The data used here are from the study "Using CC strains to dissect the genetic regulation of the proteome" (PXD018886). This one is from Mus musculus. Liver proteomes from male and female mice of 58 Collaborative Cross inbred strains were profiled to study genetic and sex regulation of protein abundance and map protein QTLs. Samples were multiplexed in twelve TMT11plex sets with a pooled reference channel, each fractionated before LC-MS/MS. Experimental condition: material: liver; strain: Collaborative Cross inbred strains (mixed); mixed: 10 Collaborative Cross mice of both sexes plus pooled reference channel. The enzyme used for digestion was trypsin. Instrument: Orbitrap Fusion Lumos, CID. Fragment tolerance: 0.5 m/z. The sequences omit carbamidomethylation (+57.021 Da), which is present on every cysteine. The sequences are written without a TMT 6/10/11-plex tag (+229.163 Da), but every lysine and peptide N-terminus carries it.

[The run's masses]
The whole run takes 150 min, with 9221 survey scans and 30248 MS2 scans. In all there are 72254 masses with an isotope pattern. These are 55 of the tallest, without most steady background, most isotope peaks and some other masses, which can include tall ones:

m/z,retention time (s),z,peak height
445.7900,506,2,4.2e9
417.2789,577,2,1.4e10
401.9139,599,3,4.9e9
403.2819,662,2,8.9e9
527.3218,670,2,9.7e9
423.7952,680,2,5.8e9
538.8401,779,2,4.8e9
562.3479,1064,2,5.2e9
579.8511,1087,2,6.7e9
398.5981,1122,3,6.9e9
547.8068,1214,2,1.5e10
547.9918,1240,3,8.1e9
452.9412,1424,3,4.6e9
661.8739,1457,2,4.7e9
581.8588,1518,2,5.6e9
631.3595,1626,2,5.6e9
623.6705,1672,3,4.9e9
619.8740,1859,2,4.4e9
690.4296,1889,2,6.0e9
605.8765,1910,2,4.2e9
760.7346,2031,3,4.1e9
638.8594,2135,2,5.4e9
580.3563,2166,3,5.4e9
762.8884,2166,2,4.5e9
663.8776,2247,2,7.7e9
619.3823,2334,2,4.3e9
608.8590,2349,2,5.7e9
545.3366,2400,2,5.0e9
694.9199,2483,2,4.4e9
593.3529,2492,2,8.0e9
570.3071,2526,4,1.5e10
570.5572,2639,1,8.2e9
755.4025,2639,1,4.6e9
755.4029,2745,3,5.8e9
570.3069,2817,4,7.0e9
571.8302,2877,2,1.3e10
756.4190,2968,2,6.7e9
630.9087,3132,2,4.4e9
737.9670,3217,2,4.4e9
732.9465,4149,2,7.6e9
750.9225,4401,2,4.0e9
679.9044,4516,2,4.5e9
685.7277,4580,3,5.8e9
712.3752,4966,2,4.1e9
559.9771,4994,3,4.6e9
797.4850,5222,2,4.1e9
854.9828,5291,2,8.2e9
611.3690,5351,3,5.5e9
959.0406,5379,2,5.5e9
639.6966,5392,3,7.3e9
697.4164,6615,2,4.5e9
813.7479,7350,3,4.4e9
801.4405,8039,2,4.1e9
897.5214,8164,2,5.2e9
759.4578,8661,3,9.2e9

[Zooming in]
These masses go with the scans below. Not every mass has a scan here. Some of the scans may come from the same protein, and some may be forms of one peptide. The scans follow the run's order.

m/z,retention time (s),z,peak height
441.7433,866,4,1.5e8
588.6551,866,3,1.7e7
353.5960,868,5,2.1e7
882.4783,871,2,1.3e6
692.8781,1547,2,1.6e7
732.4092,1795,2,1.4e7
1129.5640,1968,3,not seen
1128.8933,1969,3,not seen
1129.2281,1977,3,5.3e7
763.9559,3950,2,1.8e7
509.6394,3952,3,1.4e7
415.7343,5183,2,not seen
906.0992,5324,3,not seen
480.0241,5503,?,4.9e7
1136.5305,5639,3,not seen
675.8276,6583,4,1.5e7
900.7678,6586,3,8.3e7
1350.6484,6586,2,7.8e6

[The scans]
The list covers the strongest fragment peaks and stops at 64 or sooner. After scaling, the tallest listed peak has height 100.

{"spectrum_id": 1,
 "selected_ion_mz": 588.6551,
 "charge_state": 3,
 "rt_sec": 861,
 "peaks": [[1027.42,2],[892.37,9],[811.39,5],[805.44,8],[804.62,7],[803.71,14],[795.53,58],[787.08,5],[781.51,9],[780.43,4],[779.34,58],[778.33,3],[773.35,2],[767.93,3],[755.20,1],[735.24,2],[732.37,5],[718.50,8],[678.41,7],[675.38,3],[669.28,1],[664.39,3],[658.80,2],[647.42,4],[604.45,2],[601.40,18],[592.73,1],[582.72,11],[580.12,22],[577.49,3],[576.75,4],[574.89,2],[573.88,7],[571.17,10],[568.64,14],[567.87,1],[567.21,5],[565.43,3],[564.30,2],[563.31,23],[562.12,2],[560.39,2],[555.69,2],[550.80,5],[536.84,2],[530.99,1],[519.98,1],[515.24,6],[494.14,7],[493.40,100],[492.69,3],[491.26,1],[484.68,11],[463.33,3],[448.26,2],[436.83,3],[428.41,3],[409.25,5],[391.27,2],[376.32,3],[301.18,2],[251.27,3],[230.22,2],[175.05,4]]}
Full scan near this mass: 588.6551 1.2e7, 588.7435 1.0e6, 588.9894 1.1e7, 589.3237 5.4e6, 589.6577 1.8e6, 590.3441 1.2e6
Assignment: AFDTDIHAVRPHR
Confidence: 99%
Ions assigned: y1 = 175.05 | y3 = 409.25 | y7^2 = 436.83 | y8^2 = 493.40 | b7^2 = 515.24 | b3 = 563.31 | b3 isotope = 564.30 | y4 = 565.43 | precursor-18^3 = 582.72 | y10^2 = 601.40 | b10^2 = 678.41 | y12^2 = 732.37 | b5 = 779.34 | b5 isotope = 780.43 | b12^2 = 795.53 | b6 = 892.37

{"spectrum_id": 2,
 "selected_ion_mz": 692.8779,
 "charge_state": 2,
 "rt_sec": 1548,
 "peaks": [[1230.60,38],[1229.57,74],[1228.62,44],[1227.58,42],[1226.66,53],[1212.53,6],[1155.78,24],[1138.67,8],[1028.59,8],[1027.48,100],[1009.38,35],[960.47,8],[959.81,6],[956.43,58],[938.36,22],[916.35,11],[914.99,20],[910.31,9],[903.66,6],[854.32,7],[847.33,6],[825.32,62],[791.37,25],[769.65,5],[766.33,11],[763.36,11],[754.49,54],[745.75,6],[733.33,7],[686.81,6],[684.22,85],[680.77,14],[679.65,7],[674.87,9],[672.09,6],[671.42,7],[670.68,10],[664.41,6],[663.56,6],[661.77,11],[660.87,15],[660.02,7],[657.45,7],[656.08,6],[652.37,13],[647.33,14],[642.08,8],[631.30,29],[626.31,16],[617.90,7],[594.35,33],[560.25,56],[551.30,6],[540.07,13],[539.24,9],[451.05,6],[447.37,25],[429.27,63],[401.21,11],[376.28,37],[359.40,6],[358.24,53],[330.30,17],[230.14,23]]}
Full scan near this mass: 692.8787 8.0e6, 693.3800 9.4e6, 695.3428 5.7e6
Assignment: QAMACFAK
Confidence: 99%
Ions assigned: a1 = 330.30 | b1 = 358.24 | b1 isotope = 359.40 | y1 = 376.28 | a2 = 401.21 | b2 = 429.27 | y2 = 447.37 | b3 = 560.25 | y3 = 594.35 | b4 = 631.30 | precursor-18^2 = 684.22 | y4 = 754.49 | a5 = 763.36 | b5 = 791.37 | y5 = 825.32 | b6 = 938.36 | y6 = 956.43 | b7 = 1009.38 | y7 = 1027.48 | y7 isotope = 1028.59

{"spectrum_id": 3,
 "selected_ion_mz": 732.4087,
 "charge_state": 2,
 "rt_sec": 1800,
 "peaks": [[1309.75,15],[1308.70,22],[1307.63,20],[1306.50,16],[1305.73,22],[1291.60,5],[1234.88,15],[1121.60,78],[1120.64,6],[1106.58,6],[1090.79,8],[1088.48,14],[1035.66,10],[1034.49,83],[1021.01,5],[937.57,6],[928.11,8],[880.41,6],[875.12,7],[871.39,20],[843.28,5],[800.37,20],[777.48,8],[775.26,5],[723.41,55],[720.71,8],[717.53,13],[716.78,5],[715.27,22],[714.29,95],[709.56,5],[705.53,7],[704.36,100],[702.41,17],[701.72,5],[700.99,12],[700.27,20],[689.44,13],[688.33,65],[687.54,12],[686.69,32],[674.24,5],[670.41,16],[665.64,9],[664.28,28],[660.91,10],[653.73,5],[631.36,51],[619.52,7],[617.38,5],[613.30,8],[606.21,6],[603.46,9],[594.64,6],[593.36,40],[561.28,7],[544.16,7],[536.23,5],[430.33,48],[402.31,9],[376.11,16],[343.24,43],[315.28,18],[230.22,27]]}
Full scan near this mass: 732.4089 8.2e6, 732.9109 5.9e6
Assignment: ISPCLAGCK
Confidence: 99%
Ions assigned: a1 = 315.28 | b1 = 343.24 | y1 = 376.11 | a2 = 402.31 | b2 = 430.33 | y2 = 536.23 | y8^2 = 561.28 | y3 = 593.36 | y4 = 664.28 | precursor-18^2 = 723.41 | y5 = 777.48 | b5 = 800.37 | b6 = 871.39 | y6 = 937.57 | y7 = 1034.49 | y7 isotope = 1035.66 | b8 = 1088.48 | y8 = 1121.60

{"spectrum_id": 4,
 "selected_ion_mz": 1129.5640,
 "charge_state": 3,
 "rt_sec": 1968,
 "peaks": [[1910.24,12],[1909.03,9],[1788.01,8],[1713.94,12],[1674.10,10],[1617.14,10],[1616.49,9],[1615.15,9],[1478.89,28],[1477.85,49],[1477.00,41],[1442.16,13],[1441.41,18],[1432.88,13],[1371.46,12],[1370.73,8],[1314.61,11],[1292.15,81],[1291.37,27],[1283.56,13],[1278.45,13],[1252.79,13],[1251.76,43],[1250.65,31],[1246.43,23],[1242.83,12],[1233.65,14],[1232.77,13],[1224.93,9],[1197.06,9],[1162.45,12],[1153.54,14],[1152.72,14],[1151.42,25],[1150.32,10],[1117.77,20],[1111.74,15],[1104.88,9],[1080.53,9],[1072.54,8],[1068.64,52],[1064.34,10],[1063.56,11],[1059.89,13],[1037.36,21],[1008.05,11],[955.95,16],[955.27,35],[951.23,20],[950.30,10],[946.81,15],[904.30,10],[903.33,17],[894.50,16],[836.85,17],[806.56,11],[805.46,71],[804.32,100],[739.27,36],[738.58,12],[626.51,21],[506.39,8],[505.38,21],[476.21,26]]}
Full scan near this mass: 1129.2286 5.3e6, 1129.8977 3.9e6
Assignment: KFTDEGNPEPVN[+0.9840]NNGYSCVPSDEK as its M+1 isotope
Confidence: 40%
Competing matches: KFTDEGNPEPVNNNGYSCVPSDEK as its M+2 isotope 20%; KFTDEGNPEPVNNN[+0.9840]GYSCVPSDEK as its M+1 isotope 10%; KFTDEGN[+0.9840]PEPVNNNGYSCVPSDEK as its M+1 isotope 10%; anything else 20%
Ions assigned (best match): y2 = 505.38 | y2 isotope = 506.39 | b9^2 = 739.27 | y5 = 804.32 | b11^2 = 836.85 | b12^2 = 894.50 | y6 = 903.33 | y6 isotope = 904.30 | y15^2 = 955.27 | b15^2 = 1037.36 | y7 = 1063.56 | y17^2 = 1068.64 | y8 = 1150.32 | b17^2 = 1162.45 | b7 = 1250.65 | y10 = 1370.73 | b22^2 = 1441.41 | b9 = 1477.00 | b12 = 1788.01

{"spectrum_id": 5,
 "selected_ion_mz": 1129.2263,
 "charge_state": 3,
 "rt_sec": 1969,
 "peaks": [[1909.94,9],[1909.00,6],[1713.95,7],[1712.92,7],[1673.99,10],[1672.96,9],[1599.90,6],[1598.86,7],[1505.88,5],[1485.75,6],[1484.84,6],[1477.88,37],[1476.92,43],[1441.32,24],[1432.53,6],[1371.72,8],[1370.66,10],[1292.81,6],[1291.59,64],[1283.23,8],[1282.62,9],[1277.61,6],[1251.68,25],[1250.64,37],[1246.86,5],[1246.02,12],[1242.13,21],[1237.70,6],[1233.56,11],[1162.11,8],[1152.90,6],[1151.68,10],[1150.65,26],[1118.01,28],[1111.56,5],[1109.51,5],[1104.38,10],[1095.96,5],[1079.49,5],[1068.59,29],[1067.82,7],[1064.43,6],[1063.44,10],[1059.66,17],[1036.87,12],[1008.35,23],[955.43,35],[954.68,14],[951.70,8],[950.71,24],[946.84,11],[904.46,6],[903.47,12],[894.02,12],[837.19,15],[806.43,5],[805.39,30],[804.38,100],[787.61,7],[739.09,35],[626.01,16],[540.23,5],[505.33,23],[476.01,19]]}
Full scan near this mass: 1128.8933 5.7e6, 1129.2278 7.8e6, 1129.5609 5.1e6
Assignment: KFTDEGNPEPVNNN[+0.9840]GYSCVPSDEK
Confidence: 70%
Competing matches: KFTDEGNPEPVNN[+0.9840]NGYSCVPSDEK 20%; KFTDEGNPEPVN[+0.9840]NNGYSCVPSDEK 5%
Ions assigned (best match): b4^2 = 476.01 | y2 = 505.33 | b5^2 = 540.23 | b7^2 = 626.01 | b9^2 = 739.09 | y5 = 804.38 | y5 isotope = 805.39 | b11^2 = 837.19 | b12^2 = 894.02 | y6 = 903.47 | y6 isotope = 904.46 | b4 = 950.71 | b4 isotope = 951.70 | y15^2 = 955.43 | b14^2 = 1008.35 | b15^2 = 1036.87 | y17-18^2 = 1059.66 | y7 = 1063.44 | y7 isotope = 1064.43 | y17^2 = 1068.59 | b5 = 1079.49 | b16-18^2 = 1109.51 | y8 = 1150.65 | y8 isotope = 1151.68 | b17^2 = 1162.11 | b18^2 = 1242.13 | b7 = 1250.64 | b7 isotope = 1251.68 | b19-18^2 = 1282.62 | b19^2 = 1291.59 | y10 = 1370.66 | y10 isotope = 1371.72 | b22^2 = 1441.32 | b9 = 1476.92 | b9 isotope = 1477.88 | y11 = 1485.75 | b23^2 = 1505.88 | b11 = 1672.96 | b11 isotope = 1673.99 | y15 = 1909.94

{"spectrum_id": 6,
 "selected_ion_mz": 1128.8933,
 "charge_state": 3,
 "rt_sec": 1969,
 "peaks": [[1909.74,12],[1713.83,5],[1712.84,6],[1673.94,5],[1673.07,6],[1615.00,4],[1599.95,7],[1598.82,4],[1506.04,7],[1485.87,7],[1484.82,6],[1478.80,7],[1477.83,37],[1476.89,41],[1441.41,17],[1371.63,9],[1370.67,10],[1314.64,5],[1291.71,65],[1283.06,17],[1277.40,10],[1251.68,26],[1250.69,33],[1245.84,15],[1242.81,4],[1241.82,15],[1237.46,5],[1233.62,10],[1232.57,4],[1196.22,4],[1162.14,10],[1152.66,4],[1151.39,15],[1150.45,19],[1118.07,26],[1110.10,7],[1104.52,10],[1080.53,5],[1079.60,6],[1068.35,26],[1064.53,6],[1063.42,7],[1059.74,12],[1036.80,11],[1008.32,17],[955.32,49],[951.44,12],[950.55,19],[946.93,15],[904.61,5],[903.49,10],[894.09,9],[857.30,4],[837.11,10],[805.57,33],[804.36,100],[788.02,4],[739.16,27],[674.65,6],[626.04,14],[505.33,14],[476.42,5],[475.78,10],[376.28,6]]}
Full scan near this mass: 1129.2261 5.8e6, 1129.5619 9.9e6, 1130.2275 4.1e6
Assignment: KFTDEGNPEPVNNNGYSCVPSDEK
Confidence: 99%
Ions assigned: y1 = 376.28 | b4^2 = 475.78 | y2 = 505.33 | b7^2 = 626.04 | b8^2 = 674.65 | b9^2 = 739.16 | y5 = 804.36 | b11^2 = 837.11 | b12^2 = 894.09 | y6 = 903.49 | y6 isotope = 904.61 | b4 = 950.55 | b4 isotope = 951.44 | y15^2 = 955.32 | b14^2 = 1008.32 | b15^2 = 1036.80 | y7 = 1063.42 | y17^2 = 1068.35 | b5 = 1079.60 | b5 isotope = 1080.53 | b16^2 = 1118.07 | y8 = 1150.45 | y8 isotope = 1151.39 | b17-18^2 = 1152.66 | b7-17 = 1233.62 | b18^2 = 1241.82 | b7 = 1250.69 | b7 isotope = 1251.68 | y10 = 1370.67 | y10 isotope = 1371.63 | b9 = 1476.89 | b9 isotope = 1477.83 | y11 = 1484.82 | y12 = 1598.82 | b11 = 1673.07 | b11 isotope = 1673.94 | y13 = 1712.84 | y13 isotope = 1713.83

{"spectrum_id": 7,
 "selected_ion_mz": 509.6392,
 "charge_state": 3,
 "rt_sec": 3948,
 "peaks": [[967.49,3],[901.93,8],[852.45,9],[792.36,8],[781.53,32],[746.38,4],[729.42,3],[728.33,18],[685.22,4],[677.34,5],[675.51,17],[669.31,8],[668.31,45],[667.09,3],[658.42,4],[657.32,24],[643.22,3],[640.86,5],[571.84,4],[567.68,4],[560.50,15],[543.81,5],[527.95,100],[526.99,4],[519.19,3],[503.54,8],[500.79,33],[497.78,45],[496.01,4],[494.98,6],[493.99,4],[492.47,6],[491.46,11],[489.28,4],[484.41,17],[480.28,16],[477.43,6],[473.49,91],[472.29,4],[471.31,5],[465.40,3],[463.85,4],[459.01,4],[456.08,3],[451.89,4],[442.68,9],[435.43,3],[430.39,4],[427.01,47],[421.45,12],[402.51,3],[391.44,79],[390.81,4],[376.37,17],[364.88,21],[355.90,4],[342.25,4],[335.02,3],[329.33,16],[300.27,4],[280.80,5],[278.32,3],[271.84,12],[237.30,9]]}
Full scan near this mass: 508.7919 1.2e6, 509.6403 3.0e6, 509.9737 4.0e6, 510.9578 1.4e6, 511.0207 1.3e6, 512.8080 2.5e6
Assignment: MPPLIADSPK
Confidence: 99%
Ions assigned: y2^2 = 237.30 | y5-18^2 = 364.88 | y1 = 376.37 | b5^2 = 391.44 | y6-18^2 = 421.45 | b6^2 = 427.01 | y2 = 473.49 | b7^2 = 484.41 | b8^2 = 527.95 | y3 = 560.50 | y4-18 = 657.32 | b4 = 668.31 | b4 isotope = 669.31 | y4 = 675.51 | y5 = 746.38 | b5 = 781.53 | b6 = 852.45 | b7 = 967.49

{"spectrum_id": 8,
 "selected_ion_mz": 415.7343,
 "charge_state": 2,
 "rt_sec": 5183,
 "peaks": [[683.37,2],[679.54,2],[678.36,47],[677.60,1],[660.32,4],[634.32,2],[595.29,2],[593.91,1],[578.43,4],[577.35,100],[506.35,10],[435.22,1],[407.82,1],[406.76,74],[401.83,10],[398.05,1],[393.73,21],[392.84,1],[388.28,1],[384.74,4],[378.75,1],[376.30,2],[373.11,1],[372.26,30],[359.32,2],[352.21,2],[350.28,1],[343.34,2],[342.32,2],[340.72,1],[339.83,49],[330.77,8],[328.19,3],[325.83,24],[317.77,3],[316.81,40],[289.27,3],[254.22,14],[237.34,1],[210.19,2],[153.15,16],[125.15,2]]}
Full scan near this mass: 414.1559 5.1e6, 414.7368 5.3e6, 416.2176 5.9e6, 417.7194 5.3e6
Assignment: unassigned

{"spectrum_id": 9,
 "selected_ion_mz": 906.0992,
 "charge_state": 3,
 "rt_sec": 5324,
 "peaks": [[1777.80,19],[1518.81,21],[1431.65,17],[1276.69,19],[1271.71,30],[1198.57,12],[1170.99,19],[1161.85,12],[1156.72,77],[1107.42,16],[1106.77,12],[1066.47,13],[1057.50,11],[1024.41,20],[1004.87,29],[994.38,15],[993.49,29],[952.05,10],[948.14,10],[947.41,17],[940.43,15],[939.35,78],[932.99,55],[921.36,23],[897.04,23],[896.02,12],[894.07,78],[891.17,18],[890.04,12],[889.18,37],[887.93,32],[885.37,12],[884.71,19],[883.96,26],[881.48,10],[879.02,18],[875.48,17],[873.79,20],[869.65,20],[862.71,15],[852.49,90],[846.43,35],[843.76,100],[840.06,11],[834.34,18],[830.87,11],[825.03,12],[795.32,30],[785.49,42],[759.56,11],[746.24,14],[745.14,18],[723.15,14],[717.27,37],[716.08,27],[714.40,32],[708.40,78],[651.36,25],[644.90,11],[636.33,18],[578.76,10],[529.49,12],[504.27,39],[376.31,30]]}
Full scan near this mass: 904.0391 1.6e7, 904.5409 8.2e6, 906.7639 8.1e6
Assignment: LM[+15.9949]NIEFYDCSCVSGSGFQK
Confidence: 99%
Ions assigned: y1 = 376.31 | y2 = 504.27 | y3 = 651.36 | y4 = 708.40 | y11-18^2 = 714.40 | b4 = 717.27 | y11^2 = 723.15 | y5 = 795.32 | b11-18^2 = 830.87 | y6-18 = 834.34 | b11^2 = 840.06 | b5 = 846.43 | y6 = 852.49 | y13^2 = 862.71 | b12^2 = 889.18 | b13^2 = 932.99 | y7 = 939.35 | y7 isotope = 940.43 | b6 = 993.49 | b6 isotope = 994.38 | b15^2 = 1004.87 | b16-18^2 = 1024.41 | b17^2 = 1107.42 | b7 = 1156.72 | b18^2 = 1170.99 | y9 = 1198.57 | b8 = 1271.71 | b9 = 1431.65 | b10 = 1518.81 | b12 = 1777.80

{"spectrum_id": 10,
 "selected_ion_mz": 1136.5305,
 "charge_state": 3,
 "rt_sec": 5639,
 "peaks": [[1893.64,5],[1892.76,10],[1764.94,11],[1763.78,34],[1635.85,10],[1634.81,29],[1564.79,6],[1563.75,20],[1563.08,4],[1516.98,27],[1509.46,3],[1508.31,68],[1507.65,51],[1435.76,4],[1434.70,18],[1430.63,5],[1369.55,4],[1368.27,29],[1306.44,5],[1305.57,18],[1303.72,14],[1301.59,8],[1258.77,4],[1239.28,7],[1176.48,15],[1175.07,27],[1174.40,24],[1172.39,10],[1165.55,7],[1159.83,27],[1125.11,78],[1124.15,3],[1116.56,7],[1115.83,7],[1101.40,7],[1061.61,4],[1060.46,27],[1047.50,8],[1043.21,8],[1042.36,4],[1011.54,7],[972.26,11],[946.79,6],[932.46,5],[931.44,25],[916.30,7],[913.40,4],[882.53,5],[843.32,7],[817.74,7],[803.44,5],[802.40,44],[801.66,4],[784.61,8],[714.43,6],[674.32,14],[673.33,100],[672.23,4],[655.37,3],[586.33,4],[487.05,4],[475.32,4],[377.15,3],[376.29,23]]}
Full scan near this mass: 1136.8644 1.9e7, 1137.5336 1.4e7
Assignment: AEVEEEMEEEEAEEEQVVEEEPTVK
Confidence: 99%
Ions assigned: y1 = 376.29 | y1 isotope = 377.15 | y2 = 475.32 | y4-18 = 655.37 | y4 = 673.33 | y4 isotope = 674.32 | y5-18 = 784.61 | y5 = 802.40 | y5 isotope = 803.44 | b13^2 = 882.53 | b6 = 916.30 | y6 = 931.44 | y6 isotope = 932.46 | b15^2 = 1011.54 | b7 = 1047.50 | y7 = 1060.46 | y7 isotope = 1061.61 | b17^2 = 1125.11 | y8 = 1159.83 | b18-18^2 = 1165.55 | y18-18^2 or y18-17^2 = 1172.39 | b18^2 = 1174.40 | b8 = 1176.48 | b19^2 = 1239.28 | y9 = 1258.77 | b20^2 = 1303.72 | b9 = 1305.57 | b9 isotope = 1306.44 | b21^2 = 1368.27 | b10 = 1434.70 | b10 isotope = 1435.76 | b24-18^2 = 1507.65 | b24^2 = 1516.98 | b11 = 1563.75 | b11 isotope = 1564.79 | b12 = 1634.81 | b12 isotope = 1635.85 | b13 = 1763.78 | b13 isotope = 1764.94 | b14 = 1892.76 | b14 isotope = 1893.64

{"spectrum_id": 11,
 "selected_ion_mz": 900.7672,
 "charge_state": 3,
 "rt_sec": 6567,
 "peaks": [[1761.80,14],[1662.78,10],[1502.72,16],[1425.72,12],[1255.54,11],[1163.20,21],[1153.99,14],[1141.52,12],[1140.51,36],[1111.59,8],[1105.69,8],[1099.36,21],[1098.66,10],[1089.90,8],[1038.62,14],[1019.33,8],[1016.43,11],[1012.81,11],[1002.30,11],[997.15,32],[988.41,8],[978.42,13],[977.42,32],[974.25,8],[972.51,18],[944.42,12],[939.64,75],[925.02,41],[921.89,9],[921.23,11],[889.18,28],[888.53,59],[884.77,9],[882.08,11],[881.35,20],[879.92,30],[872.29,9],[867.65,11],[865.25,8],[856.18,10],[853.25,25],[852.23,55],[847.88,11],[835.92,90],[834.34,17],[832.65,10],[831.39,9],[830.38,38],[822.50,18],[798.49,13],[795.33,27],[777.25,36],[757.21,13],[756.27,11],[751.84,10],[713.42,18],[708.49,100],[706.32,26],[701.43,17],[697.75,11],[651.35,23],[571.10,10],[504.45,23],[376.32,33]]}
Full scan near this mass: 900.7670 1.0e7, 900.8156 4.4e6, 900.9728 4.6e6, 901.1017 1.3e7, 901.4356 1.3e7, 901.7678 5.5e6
Against scan 9, this peptide measures about 16.00 Da lighter. Shared peaks include scan 9's y1, y2, y3, y5, y6 and y7. Shifted by that mass: that scan's b4 to 701.43, b5 to 830.38, b6 to 977.42, b7 to 1140.51, b8 to 1255.54.
Assignment: LMNIEFYDCSCVSGSGFQK
Confidence: 99%
Ions assigned: y1 = 376.32 | y2 = 504.45 | y3 = 651.35 | b4 = 701.43 | y4 or b9^2 = 708.49 | b10^2 = 751.84 | y5 = 795.33 | b5 = 830.38 | b5 isotope = 831.39 | y6-18 = 834.34 | y6 = 852.23 | y6 isotope = 853.25 | b12-18^2 = 872.29 | b12^2 = 881.35 | b13^2 = 925.02 | y7 = 939.64 | b14-18^2 = 944.42 | b6 = 977.42 | b6 isotope = 978.42 | b15^2 = 997.15 | b16-18^2 = 1016.43 | y8 = 1038.62 | b17-18^2 = 1089.90 | b17^2 = 1099.36 | b7 = 1140.51 | b7 isotope = 1141.52 | b18-18^2 = 1153.99 | b18^2 = 1163.20 | b8 = 1255.54 | b10 = 1502.72 | b11 = 1662.78 | b12 = 1761.80

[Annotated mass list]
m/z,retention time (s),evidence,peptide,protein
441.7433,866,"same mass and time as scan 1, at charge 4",AFDTDIHAVRPHR,Hal
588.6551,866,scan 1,AFDTDIHAVRPHR,Hal
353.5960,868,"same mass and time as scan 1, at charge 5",AFDTDIHAVRPHR,Hal
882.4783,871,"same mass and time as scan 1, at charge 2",AFDTDIHAVRPHR,Hal
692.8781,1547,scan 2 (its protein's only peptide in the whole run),QAMACFAK,Ifit1 (rests on one peptide)
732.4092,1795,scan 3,ISPCLAGCK,Slco1b2
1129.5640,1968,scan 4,KFTDEGNPEPVN[+0.9840]NNGYSCVPSDEK as its M+1 isotope (uncertain),Slco1b2
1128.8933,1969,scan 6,KFTDEGNPEPVNNNGYSCVPSDEK,Slco1b2
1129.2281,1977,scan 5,KFTDEGNPEPVNNN[+0.9840]GYSCVPSDEK (site uncertain),Slco1b2
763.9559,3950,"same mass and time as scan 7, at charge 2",MPPLIADSPK,Prkaa2
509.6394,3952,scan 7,MPPLIADSPK,Prkaa2
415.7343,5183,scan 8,not assigned,-
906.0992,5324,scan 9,LM[+15.9949]NIEFYDCSCVSGSGFQK,Slco1b2
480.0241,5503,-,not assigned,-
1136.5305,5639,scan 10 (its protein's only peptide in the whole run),AEVEEEMEEEEAEEEQVVEEEPTVK,Nop58 (rests on one peptide)
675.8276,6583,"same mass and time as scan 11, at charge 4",LMNIEFYDCSCVSGSGFQK,Slco1b2
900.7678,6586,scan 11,LMNIEFYDCSCVSGSGFQK,Slco1b2
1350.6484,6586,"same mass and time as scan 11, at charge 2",LMNIEFYDCSCVSGSGFQK,Slco1b2

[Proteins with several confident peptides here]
- Scans 3, 4, 5, 6, 9 and 11: 3 peptides of Solute carrier organic anion transporter family member 1B2 (Slco1b2, Q9JJL3). These scans cover residues 477-485, 493-511 and 660-683 of its 689 residues.